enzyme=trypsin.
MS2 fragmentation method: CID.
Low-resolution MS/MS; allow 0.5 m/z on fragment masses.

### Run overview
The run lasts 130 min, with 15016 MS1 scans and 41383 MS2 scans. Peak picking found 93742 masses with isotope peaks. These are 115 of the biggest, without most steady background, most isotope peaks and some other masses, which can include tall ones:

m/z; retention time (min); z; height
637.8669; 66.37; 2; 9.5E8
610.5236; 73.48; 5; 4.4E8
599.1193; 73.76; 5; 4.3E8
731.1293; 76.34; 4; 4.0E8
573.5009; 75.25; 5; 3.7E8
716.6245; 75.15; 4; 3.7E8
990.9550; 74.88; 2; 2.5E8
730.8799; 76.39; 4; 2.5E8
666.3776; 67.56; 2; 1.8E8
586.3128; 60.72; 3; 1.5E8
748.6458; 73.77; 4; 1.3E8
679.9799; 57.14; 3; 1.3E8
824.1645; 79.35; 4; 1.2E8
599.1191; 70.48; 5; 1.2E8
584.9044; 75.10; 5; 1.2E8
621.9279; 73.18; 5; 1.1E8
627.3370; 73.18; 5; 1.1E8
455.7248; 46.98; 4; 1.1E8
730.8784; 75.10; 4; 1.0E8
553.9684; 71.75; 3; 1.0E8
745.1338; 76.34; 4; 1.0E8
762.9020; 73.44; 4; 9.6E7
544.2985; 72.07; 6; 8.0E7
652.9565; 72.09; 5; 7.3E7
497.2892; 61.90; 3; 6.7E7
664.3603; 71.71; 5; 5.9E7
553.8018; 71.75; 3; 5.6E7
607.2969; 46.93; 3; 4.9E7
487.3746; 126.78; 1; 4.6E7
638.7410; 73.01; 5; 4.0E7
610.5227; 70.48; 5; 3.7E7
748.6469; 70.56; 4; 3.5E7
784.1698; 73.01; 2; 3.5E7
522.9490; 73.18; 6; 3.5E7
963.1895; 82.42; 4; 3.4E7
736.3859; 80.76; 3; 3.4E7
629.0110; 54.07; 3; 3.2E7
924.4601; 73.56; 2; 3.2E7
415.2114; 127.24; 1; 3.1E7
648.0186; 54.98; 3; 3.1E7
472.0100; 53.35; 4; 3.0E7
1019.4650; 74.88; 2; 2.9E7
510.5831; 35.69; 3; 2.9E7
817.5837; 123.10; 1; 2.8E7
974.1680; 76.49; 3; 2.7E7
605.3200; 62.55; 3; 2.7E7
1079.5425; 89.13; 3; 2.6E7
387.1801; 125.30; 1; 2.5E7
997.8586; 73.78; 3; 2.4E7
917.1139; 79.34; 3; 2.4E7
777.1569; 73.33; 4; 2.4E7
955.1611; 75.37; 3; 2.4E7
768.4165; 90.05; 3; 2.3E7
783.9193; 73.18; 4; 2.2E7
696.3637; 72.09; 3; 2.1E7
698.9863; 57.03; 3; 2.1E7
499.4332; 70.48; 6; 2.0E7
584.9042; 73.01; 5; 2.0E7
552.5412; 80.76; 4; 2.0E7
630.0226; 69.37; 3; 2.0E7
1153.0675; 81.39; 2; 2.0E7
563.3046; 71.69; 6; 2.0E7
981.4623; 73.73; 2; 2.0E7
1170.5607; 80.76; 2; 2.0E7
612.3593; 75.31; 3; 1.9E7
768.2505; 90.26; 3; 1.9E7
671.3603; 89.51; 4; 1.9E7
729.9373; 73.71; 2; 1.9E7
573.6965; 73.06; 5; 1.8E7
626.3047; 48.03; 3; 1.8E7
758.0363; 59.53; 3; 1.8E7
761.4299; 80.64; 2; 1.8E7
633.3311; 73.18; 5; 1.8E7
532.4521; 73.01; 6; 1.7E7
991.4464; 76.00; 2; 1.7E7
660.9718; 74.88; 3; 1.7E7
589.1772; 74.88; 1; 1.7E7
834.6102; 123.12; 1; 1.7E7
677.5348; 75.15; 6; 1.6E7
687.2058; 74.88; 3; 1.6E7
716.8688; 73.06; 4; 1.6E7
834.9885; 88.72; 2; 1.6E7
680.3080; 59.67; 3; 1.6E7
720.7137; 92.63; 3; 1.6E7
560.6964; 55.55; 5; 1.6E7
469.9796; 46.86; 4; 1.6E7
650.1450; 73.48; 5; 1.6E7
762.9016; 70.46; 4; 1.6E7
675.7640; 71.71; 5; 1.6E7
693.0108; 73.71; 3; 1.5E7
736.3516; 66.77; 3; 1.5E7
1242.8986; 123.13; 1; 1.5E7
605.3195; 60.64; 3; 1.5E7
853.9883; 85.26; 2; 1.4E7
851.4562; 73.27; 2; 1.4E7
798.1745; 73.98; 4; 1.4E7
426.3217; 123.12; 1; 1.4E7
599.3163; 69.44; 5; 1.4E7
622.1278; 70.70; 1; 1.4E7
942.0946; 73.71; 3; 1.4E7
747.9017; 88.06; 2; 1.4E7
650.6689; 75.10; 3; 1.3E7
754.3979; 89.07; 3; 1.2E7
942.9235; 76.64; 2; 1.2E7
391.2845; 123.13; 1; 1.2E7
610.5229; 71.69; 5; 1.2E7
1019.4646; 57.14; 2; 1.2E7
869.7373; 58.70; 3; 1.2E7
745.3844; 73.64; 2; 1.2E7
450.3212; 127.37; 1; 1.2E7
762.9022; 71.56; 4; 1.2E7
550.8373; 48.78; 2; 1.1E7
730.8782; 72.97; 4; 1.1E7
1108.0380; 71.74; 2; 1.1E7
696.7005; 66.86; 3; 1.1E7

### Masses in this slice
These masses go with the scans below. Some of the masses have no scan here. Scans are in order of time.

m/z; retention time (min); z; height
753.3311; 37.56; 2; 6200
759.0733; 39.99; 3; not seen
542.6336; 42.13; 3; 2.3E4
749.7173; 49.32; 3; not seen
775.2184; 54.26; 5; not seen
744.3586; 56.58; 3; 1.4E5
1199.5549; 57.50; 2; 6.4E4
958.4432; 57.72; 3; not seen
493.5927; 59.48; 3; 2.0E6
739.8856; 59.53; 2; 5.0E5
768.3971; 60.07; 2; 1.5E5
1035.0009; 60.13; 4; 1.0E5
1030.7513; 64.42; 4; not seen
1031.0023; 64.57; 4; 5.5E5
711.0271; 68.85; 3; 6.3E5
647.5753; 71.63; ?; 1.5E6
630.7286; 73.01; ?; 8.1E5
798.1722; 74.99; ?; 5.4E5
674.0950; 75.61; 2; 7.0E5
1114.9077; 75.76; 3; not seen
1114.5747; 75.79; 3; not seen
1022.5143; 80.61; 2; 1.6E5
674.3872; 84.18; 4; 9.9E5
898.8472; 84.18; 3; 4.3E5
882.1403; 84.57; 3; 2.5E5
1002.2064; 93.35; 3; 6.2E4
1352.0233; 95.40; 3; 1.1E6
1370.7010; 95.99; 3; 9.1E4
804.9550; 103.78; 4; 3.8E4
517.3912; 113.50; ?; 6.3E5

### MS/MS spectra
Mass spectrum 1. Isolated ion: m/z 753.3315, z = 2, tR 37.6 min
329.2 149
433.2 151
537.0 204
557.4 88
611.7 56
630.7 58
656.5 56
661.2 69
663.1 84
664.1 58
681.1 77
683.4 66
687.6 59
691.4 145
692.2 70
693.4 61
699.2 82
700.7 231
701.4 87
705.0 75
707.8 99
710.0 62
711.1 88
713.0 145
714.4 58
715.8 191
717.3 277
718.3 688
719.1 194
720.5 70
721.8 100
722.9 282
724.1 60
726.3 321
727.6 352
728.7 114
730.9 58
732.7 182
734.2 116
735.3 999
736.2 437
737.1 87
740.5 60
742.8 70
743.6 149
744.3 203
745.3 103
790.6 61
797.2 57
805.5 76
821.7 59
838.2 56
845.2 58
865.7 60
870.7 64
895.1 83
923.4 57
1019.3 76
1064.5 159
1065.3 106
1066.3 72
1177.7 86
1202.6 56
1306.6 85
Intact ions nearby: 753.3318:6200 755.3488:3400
Proposed peptide: [+57.0215]-AAEIDC[+57.0215]QDIEER (0.20); or [+57.0215]-AAEIDC[+57.0215]QDLEER (0.20)
Leucine and isoleucine cannot be told apart here.
Interpreted peaks (first sequence):
b6 717.3
parent-H2O^2 744.3
y8 1064.5
y3 433.2
b3 329.2
y8+i 1065.3
b5 557.4
y9 1177.7
y10 1306.6
b6-H2O 699.2
y5 661.2
b7 845.2
b10 1202.6

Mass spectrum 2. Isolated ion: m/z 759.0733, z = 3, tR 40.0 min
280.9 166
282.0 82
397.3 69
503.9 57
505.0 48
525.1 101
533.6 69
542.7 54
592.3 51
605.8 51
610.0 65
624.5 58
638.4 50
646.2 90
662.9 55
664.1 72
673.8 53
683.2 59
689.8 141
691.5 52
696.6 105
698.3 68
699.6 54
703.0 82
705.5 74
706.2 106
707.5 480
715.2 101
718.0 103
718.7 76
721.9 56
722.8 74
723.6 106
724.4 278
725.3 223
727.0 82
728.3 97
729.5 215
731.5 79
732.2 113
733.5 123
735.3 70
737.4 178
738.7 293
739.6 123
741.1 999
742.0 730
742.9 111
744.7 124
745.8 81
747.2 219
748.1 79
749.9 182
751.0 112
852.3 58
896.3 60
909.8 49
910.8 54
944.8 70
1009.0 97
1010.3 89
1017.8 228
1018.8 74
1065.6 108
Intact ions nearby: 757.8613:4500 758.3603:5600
Proposed peptide: [+57.0215]-LASQAKPAAVAAENEEIGAHIK (0.35)
Interpreted peaks:
y20^2 1017.8
b11 1065.6
b11^2 533.6
y3 397.3
y8 896.3
y11^2 605.8

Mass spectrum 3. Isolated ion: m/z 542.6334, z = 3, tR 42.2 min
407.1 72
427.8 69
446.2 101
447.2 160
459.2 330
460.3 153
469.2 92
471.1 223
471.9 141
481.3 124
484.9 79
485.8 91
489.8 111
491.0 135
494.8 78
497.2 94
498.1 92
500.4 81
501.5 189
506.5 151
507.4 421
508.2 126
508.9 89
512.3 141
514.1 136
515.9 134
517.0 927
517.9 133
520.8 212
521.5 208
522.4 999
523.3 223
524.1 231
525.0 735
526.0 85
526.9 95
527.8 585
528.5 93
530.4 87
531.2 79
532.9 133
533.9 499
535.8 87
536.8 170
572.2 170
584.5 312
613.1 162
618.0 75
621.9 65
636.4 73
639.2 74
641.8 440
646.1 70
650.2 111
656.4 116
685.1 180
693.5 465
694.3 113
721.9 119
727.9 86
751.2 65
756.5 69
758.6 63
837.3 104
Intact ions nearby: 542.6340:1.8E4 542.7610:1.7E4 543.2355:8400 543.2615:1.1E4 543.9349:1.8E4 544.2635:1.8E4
Proposed peptide: LNERHYGALIGLNR (0.45)
Interpreted peaks:
b9^2 527.8
y4 459.2
b10^2 584.5
b8^2 471.1
y6 685.1
y5 572.2
parent-H2O^3 536.8
b5 650.2
y7 756.5

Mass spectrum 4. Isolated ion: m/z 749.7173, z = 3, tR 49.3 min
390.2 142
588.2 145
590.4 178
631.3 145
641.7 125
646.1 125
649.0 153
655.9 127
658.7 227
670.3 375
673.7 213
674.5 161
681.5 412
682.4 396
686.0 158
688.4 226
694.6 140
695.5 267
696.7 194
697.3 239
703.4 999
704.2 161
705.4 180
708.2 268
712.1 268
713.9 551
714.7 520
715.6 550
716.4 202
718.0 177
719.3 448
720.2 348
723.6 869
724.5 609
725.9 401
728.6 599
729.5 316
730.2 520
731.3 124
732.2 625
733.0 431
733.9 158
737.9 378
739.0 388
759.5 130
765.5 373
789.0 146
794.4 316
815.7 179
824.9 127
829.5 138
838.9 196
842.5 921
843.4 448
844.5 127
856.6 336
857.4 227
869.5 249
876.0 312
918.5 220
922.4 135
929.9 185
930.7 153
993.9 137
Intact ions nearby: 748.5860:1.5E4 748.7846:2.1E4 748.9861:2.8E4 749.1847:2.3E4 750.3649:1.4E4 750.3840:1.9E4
Proposed peptide: no peptide assigned

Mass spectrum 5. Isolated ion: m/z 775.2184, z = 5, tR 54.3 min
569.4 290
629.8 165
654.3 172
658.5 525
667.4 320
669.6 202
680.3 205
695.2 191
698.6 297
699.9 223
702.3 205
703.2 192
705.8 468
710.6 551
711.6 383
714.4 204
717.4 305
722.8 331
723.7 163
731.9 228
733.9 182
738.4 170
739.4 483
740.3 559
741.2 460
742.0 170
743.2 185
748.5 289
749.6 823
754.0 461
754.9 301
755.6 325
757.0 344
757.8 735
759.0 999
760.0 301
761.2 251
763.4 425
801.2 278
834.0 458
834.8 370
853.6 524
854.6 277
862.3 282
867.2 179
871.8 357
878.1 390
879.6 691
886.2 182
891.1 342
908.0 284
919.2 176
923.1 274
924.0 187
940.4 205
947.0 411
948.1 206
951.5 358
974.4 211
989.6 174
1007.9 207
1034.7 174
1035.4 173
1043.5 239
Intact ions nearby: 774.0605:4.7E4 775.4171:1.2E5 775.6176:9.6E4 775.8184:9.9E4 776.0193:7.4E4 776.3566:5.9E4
Proposed peptide: LAELLLEHDAHPNAAGKN[+0.9840]GLTPLHVAVHHNNLDIVK (0.25); or LAELLLEHDAHPN[+0.9840]AAGKNGLTPLHVAVHHNNLDIVK (0.10); or LAELLLEHDAHPNAAGKNGLTPLHVAVHHNN[+0.9840]LDIVK (0.10); or LAELLLEHDAHPNAAGKNGLTPLHVAVHHN[+0.9840]NLDIVK (0.05)
Too few site-determining ions to place the modification firmly.
Interpreted peaks (first sequence):
b17^2 891.1
b9 1034.7

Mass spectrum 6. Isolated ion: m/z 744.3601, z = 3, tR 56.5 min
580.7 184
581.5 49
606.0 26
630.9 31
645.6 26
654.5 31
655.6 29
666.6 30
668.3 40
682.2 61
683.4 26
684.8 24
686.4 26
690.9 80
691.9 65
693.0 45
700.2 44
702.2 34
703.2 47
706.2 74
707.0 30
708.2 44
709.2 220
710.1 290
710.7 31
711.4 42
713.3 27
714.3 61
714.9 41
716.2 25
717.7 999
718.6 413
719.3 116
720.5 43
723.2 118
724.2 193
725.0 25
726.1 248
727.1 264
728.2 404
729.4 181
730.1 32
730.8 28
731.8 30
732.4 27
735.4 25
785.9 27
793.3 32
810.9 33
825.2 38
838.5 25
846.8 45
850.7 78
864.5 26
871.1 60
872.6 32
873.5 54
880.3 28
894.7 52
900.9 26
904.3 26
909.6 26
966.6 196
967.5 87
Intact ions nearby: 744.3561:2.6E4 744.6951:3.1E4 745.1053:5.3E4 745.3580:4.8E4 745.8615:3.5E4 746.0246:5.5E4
Proposed peptide: unassigned

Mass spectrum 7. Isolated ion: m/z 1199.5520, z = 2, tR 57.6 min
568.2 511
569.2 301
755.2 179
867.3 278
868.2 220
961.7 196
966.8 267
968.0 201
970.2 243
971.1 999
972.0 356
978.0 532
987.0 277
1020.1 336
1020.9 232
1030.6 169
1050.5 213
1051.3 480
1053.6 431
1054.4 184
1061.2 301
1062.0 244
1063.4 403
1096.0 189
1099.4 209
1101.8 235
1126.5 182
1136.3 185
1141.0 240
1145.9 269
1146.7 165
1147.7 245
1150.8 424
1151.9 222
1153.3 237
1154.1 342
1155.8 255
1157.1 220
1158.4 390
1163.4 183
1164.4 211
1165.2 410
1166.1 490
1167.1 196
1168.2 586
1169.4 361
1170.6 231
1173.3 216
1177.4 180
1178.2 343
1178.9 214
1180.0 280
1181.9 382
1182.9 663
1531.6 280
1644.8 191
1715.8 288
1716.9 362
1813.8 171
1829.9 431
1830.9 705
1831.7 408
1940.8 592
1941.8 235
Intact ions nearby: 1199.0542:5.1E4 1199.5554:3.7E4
Proposed peptide: LC[+57.0215]AIPNLREN[+0.9840]YGELADC[+57.0215]C[+57.0215]TK (0.30); or LC[+57.0215]AIPN[+0.9840]LRENYGELADC[+57.0215]C[+57.0215]TK (0.10)
Too few site-determining ions to place the modification firmly.
Interpreted peaks (first sequence):
y16^2 971.1
b16 1830.9
y16 1940.8
y4 568.2
y9 1053.6
b16+i 1831.7
y18^2 1063.4
b15+i 1716.9
b15 1715.8
b13 1531.6
y7 867.3
y16+i 1941.8
b9-NH3 1050.5
b14 1644.8
y9+i 1054.4
b19^2 1126.5
b16-NH3 1813.8

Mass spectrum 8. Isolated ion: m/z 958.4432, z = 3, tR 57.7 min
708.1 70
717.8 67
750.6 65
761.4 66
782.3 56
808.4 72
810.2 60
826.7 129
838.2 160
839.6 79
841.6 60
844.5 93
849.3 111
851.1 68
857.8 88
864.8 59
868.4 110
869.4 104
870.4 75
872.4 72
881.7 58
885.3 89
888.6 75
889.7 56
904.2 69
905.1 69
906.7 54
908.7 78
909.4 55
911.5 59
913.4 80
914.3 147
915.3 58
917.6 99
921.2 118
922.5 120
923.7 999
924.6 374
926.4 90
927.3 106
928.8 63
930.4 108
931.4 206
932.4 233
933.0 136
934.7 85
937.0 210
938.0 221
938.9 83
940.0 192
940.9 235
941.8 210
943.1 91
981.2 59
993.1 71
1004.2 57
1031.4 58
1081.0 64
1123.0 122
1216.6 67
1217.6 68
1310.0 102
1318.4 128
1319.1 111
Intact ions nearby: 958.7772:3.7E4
Proposed peptide: unknown

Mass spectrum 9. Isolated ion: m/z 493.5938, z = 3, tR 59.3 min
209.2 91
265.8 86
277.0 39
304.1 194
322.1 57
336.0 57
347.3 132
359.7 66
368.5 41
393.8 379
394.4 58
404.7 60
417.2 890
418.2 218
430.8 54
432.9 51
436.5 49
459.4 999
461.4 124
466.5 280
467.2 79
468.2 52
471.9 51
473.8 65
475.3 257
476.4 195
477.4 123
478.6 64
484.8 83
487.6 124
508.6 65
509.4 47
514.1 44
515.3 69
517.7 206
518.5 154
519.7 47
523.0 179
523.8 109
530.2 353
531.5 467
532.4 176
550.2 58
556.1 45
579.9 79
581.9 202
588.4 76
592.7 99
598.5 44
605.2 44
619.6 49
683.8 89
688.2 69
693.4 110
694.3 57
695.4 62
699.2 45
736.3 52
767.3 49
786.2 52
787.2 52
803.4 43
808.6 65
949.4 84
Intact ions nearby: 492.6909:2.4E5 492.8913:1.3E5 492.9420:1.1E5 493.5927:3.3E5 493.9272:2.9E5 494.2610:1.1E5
Proposed peptide: LKENWDYLLER (0.99)
Interpreted peaks:
y3 417.2
b8^2 531.5
b6^2 393.8
y4 530.2
b7-H2O^2 466.5
b7^2 475.3
y3+i 418.2
y2 304.1
y5^2 347.3
parent-H2O^3 487.6
y5 693.4
y3^2 209.2
y10^2 683.8
y4^2 265.8
b7 949.4
b9^2 588.4
y6 808.6
y6^2 404.7
y5+i 694.3

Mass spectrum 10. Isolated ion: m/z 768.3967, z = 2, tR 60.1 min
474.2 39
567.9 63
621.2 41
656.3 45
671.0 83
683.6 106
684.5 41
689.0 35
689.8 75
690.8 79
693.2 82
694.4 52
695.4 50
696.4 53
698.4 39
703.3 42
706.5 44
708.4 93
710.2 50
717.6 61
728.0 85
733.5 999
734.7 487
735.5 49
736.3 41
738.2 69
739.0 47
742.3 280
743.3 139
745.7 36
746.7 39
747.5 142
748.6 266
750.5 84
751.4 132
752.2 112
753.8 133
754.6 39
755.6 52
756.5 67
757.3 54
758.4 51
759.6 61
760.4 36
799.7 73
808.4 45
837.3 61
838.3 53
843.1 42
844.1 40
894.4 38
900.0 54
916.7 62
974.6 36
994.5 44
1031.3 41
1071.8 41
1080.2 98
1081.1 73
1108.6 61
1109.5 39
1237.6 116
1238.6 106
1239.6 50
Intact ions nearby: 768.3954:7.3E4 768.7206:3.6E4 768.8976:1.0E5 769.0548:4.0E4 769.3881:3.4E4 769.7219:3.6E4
Proposed peptide: [+57.0215]-LKENWDYLLER (0.35)
Interpreted peaks:
y9 1237.6
y10^2 683.6
y9+i 1238.6
b5 728.0
y5 693.2
b5-H2O 710.2
y6 808.4
y7 994.5

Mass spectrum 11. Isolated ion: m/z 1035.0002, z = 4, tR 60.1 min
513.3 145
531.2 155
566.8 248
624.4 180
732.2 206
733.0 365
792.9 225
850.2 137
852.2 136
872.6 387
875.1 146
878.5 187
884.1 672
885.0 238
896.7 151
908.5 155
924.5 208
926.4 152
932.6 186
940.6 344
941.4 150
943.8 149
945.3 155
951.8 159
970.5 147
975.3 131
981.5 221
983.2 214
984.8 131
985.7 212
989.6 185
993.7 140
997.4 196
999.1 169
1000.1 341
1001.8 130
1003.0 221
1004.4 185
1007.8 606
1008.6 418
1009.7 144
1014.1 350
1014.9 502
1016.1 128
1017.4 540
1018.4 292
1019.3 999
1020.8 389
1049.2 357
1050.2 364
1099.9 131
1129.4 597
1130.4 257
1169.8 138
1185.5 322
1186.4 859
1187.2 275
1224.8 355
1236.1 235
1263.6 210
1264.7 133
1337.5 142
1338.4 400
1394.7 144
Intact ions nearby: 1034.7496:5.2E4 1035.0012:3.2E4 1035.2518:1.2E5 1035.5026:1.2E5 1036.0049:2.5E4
Proposed peptide: RPPDAGGC[+57.0215]LHADTDM[+15.9949]GVLC[+57.0215]PTGC[+57.0215]TLQQTLLNQERPIK picked at isotope +1 (0.90)
Interpreted peaks:
b17^2 884.1
y19^2 1129.4
b19^2 1020.8
y18^2 1049.2
b18^2 940.6
y20^2 1185.5
b11^2 566.8
y22^2 1263.6
b9 924.5
y8 997.4
b12^2 or y5-H2O 624.4
b10^2 531.2
y4 513.3
y24^2 1394.7
y23^2 1337.5

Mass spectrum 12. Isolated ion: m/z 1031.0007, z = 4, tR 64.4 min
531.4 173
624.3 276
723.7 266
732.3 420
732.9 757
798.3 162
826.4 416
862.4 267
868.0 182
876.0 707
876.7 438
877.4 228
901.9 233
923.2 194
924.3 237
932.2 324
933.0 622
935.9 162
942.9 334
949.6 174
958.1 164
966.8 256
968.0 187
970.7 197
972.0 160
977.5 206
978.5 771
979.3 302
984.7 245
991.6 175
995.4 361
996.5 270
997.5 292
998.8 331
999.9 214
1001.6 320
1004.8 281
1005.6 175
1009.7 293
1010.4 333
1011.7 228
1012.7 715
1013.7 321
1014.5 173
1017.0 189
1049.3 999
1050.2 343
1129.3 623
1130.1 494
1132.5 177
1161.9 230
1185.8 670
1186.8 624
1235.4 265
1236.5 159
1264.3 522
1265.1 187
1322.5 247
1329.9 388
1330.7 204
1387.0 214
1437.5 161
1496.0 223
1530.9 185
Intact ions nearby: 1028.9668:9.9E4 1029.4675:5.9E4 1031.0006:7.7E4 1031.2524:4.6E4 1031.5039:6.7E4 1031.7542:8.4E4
Proposed peptide: RPPDAGGC[+57.0215]LHADTDMGVLC[+57.0215]PTGC[+57.0215]TLQQTLLNQERPIK picked at isotope +1 (0.50); or RPPDAGGC[+57.0215]LHADTDMGVLC[+57.0215]PTGC[+57.0215]TLQQ[+0.9840]TLLNQERPIK (0.10); or RPPDAGGC[+57.0215]LHADTDMGVLC[+57.0215]PTGC[+57.0215]TLQ[+0.9840]QTLLNQERPIK (0.10); or RPPDAGGC[+57.0215]LHADTDMGVLC[+57.0215]PTGC[+57.0215]TLQQTLLN[+0.9840]QERPIK (0.10)
Interpreted peaks (first sequence):
y18^2 1049.3
b19^2 1012.7
b17^2 876.0
y20^2 1185.8
y19^2 1129.3
b14^2 732.3
b16^2 826.4
b18^2 932.2
y8 997.5
b12^2 or y5-H2O 624.3
y21^2 1235.4
b9 924.3
y24^2 1387.0
b27^3 970.7
b11 1132.5
b10^2 531.4
y25^2 1437.5

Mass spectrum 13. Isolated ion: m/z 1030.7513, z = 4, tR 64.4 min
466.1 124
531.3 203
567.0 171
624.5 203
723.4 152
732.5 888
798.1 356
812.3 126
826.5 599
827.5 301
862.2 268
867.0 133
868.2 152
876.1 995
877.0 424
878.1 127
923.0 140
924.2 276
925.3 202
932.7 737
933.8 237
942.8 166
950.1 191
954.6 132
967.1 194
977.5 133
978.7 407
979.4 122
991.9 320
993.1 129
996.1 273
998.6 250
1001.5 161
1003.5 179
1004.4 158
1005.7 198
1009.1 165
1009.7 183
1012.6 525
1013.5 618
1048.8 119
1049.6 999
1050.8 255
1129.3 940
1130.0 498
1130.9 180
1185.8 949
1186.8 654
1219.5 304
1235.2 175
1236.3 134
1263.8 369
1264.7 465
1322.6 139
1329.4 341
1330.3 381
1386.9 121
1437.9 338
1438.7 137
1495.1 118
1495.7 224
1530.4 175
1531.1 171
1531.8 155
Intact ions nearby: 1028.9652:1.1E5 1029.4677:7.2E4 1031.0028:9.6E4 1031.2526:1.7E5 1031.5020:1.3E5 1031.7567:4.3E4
Proposed peptide: RPPDAGGC[+57.0215]LHADTDMGVLC[+57.0215]PTGC[+57.0215]TLQQTLLNQERPIK (0.90)
Interpreted peaks:
b17^2 876.1
y20^2 1185.8
y19^2 1129.3
b14^2 732.5
b18^2 932.7
b16^2 826.5
b19^2 1012.6
y22^2 1263.8
b15^2 798.1
y23^2 1329.4
b10^2 531.3
b12^2 or y5-H2O 624.5
y16^2 950.1
b19-H2O^2 1003.5
y27^2 1530.4
y21^2 1235.2
b11^2 567.0
b4 466.1
y24^2 1386.9
y26^2 1495.1

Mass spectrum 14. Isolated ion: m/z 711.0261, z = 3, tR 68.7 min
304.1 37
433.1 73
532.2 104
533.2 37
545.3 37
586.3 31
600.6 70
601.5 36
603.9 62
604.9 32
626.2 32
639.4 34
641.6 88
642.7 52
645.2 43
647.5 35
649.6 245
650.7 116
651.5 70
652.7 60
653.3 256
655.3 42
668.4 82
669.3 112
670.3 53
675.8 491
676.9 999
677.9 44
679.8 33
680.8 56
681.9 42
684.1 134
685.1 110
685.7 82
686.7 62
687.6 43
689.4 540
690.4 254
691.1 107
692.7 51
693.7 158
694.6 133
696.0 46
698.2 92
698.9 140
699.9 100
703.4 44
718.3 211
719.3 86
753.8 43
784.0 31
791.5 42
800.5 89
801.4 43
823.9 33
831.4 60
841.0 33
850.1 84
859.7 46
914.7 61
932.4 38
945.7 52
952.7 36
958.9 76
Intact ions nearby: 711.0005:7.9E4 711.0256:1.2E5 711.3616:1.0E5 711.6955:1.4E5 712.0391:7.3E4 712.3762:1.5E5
Proposed peptide: LQISRDLEDETLWVEER (0.99)
Interpreted peaks:
y10^2 653.3
y5 718.3
y4 532.2
b13^2 800.5
y5+i 719.3
b14^2 850.1
y3 433.1
y6 831.4
y15^2 945.7
y7 932.4
y4+i 533.2
y2 304.1

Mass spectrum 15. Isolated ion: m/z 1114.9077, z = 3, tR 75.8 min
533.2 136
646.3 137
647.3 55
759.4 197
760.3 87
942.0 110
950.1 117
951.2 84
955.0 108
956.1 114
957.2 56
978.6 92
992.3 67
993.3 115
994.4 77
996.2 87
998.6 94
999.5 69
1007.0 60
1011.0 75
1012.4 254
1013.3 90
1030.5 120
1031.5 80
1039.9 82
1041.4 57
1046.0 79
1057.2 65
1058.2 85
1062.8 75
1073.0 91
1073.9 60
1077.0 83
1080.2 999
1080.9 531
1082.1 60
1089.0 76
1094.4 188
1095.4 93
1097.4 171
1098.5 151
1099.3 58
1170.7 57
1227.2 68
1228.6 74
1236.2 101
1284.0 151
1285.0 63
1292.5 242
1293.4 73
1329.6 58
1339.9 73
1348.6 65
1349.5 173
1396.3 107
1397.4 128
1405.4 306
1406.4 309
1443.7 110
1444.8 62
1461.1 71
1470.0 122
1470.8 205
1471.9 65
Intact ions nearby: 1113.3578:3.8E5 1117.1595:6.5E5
Proposed peptide: VFHLQAAC[+57.0215]EVQVSALSSAGGTENLILLEQEK picked at isotope +1 (0.90)
Interpreted peaks:
b27^2 1405.4
b25^2 1292.5
y28-H2O^2 1470.8
y6 759.4
y21^2 1094.4
y5 646.3
y4 533.2
b28^2 1470.0
y20^2 1030.5
b18^2 950.1
y13 1443.7
b27-H2O^2 1396.3
b19^2 978.6
y6+i 760.3
y10 1228.6
b26^2 1348.6
y13+i 1444.8
b20^2 1007.0
y11 1329.6
y5+i 647.3

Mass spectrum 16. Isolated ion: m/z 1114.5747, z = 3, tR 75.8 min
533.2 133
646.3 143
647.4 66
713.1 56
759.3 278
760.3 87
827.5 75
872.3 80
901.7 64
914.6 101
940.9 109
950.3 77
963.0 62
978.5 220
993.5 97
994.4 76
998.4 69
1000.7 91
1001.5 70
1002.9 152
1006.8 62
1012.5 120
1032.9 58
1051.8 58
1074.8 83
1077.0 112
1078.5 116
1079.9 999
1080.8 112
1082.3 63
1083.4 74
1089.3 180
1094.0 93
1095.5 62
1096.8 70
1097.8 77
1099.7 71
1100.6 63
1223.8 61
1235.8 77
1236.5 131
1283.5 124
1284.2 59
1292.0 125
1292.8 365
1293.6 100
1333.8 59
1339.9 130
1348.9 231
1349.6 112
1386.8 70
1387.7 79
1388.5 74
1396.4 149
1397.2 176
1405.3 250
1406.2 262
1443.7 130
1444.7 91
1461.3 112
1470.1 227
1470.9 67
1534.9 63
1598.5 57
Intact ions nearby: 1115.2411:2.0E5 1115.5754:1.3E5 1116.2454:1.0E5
Proposed peptide: VFHLQAAC[+57.0215]EVQVSALSSAGGTENLILLEQEK (0.99)
Interpreted peaks:
y6 759.3
b27^2 1405.3
b26^2 1348.9
b28^2 1470.1
b19^2 978.5
y5 646.3
y4 533.2
y13 1443.7
b25^2 1292.0
b18-H2O^2 940.9
b17^2 914.6
y21^2 1094.0
y13+i 1444.7
y6+i 760.3
b15^2 827.5
y9 1099.7
y12 1386.8
y5+i 647.4
y17^2 901.7
y9+i 1100.6
b30^2 1598.5

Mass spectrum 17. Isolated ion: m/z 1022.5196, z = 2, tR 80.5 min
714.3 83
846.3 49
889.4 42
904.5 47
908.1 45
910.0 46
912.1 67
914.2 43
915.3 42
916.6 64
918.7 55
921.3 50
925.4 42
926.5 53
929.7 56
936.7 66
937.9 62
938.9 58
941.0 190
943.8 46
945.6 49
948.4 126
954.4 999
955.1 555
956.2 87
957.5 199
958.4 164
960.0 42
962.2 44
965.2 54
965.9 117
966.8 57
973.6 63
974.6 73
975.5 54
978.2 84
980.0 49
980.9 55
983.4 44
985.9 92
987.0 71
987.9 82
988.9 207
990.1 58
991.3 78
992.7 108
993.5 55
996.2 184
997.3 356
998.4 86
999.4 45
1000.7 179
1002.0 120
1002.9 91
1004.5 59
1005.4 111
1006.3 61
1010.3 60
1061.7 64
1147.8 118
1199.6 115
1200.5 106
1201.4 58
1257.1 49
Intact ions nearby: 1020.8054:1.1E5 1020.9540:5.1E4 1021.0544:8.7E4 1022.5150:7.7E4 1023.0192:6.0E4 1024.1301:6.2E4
Proposed peptide: [+57.0215]-LDVSIEMPEELDISQLR (0.30)
Interpreted peaks:
y10 1199.6
b6 714.3

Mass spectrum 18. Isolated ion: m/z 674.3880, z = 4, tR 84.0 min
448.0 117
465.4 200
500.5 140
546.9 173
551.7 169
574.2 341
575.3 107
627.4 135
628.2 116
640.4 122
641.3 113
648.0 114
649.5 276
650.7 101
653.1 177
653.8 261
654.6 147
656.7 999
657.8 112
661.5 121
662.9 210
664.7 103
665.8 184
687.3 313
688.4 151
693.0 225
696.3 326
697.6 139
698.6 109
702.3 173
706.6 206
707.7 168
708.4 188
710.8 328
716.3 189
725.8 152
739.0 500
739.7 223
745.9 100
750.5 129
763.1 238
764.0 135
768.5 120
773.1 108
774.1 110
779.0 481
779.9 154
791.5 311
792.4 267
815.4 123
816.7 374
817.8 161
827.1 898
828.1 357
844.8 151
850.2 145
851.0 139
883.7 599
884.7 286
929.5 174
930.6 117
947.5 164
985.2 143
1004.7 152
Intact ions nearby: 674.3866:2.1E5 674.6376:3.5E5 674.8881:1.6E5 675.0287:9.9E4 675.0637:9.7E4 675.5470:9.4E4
Proposed peptide: EATVTRRELQNLIGAINQLNVLTK (0.99)
Interpreted peaks:
b15^2 827.1
b16^2 883.7
b21^3 779.0
b22^3 816.7
y5 574.2
y6 687.3
b14^2 791.5
b13^2 763.1
b12^2 706.6
y8 929.5
b18^2 1004.7
y6+i 688.4
y7 815.4
y8+i 930.6
y5+i 575.3

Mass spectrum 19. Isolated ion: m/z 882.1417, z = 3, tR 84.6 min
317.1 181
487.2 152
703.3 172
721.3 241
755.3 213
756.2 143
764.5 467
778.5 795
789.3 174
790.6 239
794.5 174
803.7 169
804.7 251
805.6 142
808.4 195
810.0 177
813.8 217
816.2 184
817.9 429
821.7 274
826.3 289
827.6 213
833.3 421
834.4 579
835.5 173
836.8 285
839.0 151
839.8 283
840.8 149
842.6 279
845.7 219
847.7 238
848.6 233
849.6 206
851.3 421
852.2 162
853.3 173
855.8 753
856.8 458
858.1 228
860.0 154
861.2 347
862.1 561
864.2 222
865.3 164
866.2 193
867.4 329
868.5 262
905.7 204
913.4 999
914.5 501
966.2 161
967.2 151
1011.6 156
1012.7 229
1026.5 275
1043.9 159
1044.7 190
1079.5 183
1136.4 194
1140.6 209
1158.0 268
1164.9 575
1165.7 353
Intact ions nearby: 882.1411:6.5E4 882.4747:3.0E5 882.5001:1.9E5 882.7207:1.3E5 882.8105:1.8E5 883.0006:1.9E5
Proposed peptide: [+57.0215]-AVSSAIAKLLGEIAQGNENYAGIAAR (0.30)
Interpreted peaks:
b23^2 1164.9
y16^2 817.9
y7 721.3
b18^2 905.7
b21^2 1079.5
y3 317.1
y15^2 789.3
y7-H2O 703.3
b10 1011.6
y5 487.2

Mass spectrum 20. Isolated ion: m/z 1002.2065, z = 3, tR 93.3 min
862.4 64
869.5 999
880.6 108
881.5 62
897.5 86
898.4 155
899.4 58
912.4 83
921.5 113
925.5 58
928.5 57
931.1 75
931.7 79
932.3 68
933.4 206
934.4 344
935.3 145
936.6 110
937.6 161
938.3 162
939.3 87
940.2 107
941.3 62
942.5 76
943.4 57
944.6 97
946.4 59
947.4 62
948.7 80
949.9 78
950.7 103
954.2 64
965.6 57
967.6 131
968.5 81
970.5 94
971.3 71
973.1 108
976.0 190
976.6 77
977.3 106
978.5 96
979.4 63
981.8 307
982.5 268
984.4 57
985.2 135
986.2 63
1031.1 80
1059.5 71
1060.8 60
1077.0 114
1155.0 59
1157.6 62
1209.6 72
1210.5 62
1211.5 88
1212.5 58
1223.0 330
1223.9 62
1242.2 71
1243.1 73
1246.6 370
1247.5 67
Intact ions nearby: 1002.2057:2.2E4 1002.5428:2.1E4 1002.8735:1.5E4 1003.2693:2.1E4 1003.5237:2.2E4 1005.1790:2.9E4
Proposed peptide: none found

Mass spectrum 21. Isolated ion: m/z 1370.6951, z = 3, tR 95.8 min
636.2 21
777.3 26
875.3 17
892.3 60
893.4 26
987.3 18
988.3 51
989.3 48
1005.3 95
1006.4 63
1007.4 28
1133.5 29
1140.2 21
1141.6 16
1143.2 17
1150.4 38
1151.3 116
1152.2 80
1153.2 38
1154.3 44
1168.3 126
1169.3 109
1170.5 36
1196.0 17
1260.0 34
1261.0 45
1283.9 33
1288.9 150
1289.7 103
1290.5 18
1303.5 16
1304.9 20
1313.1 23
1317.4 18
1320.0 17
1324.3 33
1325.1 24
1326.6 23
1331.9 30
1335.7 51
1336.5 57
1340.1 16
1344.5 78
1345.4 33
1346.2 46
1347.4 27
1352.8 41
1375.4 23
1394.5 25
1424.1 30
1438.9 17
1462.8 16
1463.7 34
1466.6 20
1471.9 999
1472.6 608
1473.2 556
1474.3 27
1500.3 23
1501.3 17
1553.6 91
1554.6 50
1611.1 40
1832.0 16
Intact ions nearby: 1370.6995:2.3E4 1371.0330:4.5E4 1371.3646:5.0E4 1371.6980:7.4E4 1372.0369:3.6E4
Proposed peptide: [+57.0215]-SDLFQEDLYPPTAGPDPALTAEEWLGGRDAGPLLISLK (0.20); or SD[+57.0215]LFQEDLYPPTAGPDPALTAEEWLGGRDAGPLLISLK (0.05)
Too few site-determining ions to place the modification firmly.
Interpreted peaks (first sequence):
y29^2 1471.9
y25^2 1288.9
b9 1168.3
b9-NH3 1151.3
b9+i 1169.3
b8 1005.3
y30^2 1553.6
b9-NH3+i 1152.2
b11-H2O 1344.5
b8+i 1006.4
b7 892.3
b8-NH3 988.3
y22^2 1154.3
b9-H2O 1150.4
b12 1463.7
y24^2 1260.0
y26^2 1324.3
b6 777.3
b7+i 893.4

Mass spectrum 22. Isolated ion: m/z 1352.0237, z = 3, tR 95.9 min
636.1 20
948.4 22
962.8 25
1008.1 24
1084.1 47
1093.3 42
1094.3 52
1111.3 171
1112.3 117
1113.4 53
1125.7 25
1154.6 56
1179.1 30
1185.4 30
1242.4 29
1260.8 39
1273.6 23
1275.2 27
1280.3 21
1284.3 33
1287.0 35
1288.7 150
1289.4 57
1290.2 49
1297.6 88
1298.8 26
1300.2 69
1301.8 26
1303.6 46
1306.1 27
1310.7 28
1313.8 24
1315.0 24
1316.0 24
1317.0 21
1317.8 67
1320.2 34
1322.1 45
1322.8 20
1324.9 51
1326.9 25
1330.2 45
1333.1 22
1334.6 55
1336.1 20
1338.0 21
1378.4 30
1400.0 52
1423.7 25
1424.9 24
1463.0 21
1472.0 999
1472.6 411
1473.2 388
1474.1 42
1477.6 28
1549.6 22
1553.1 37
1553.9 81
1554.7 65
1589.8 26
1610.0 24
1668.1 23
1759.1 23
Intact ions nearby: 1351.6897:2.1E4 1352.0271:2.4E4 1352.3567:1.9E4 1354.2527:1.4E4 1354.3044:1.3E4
Proposed peptide: SDLFQEDLYPPTAGPDPALTAEEWLGGRDAGPLLISLK picked at isotope +1 (0.30)
Interpreted peaks:
y29^2 1472.0
b9 1111.3
y25^2 1288.7
b9+i 1112.3
b13 1477.6
y31^2 1610.0
b8 948.4

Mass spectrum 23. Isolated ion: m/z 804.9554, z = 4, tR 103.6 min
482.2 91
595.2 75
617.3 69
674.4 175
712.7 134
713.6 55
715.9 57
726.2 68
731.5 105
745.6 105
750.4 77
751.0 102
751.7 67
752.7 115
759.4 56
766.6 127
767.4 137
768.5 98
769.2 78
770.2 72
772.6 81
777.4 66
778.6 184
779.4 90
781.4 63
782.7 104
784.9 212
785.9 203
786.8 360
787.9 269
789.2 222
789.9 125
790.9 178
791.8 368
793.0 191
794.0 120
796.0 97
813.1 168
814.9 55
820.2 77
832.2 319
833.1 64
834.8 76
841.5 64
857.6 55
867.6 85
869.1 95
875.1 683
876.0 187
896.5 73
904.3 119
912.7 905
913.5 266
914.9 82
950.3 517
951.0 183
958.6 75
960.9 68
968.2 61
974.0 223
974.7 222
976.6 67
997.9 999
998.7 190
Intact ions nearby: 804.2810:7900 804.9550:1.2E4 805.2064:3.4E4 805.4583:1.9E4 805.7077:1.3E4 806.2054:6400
Proposed peptide: LLAALLEDEGGN[+0.9840]GRPLLQAAKGLAGAVSELLR (0.80)
Interpreted peaks:
y30^3 997.9
y27^3 912.7
y26^3 875.1
y28^3 950.3
b24^3 791.8
y25^3 832.2
y18^2 904.3
b5 482.2
b17^2 or b27^3 867.6
y5 617.3

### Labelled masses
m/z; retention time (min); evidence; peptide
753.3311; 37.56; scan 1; [+57.0215]-AAEIDC[+57.0215]QDIEER (only a guess)
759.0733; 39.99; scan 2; [+57.0215]-LASQAKPAAVAAENEEIGAHIK (only a guess)
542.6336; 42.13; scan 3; LNERHYGALIGLNR (only a guess)
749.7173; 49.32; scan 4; unknown
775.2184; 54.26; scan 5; LAELLLEHDAHPNAAGKN[+0.9840]GLTPLHVAVHHNNLDIVK (only a guess)
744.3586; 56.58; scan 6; unknown
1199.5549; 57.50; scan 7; LC[+57.0215]AIPNLREN[+0.9840]YGELADC[+57.0215]C[+57.0215]TK (only a guess)
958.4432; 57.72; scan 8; unknown
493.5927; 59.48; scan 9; LKENWDYLLER
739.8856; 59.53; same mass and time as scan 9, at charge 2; LKENWDYLLER
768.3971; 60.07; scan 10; [+57.0215]-LKENWDYLLER (only a guess)
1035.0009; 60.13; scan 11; RPPDAGGC[+57.0215]LHADTDM[+15.9949]GVLC[+57.0215]PTGC[+57.0215]TLQQTLLNQERPIK picked at isotope +1
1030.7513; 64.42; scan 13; RPPDAGGC[+57.0215]LHADTDMGVLC[+57.0215]PTGC[+57.0215]TLQQTLLNQERPIK
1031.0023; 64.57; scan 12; RPPDAGGC[+57.0215]LHADTDMGVLC[+57.0215]PTGC[+57.0215]TLQQTLLNQERPIK picked at isotope +1 (uncertain)
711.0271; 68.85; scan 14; LQISRDLEDETLWVEER
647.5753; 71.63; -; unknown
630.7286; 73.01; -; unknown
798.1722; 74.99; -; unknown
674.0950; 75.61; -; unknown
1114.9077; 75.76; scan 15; VFHLQAAC[+57.0215]EVQVSALSSAGGTENLILLEQEK picked at isotope +1
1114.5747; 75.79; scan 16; VFHLQAAC[+57.0215]EVQVSALSSAGGTENLILLEQEK
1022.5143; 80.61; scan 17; [+57.0215]-LDVSIEMPEELDISQLR (only a guess)
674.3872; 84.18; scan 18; EATVTRRELQNLIGAINQLNVLTK
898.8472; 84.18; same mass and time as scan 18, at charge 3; EATVTRRELQNLIGAINQLNVLTK
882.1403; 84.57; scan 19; [+57.0215]-AVSSAIAKLLGEIAQGNENYAGIAAR (only a guess)
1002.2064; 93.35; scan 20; unknown
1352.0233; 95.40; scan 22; SDLFQEDLYPPTAGPDPALTAEEWLGGRDAGPLLISLK picked at isotope +1 (only a guess)
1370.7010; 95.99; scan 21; [+57.0215]-SDLFQEDLYPPTAGPDPALTAEEWLGGRDAGPLLISLK (only a guess)
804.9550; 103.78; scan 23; LLAALLEDEGGN[+0.9840]GRPLLQAAKGLAGAVSELLR (uncertain)
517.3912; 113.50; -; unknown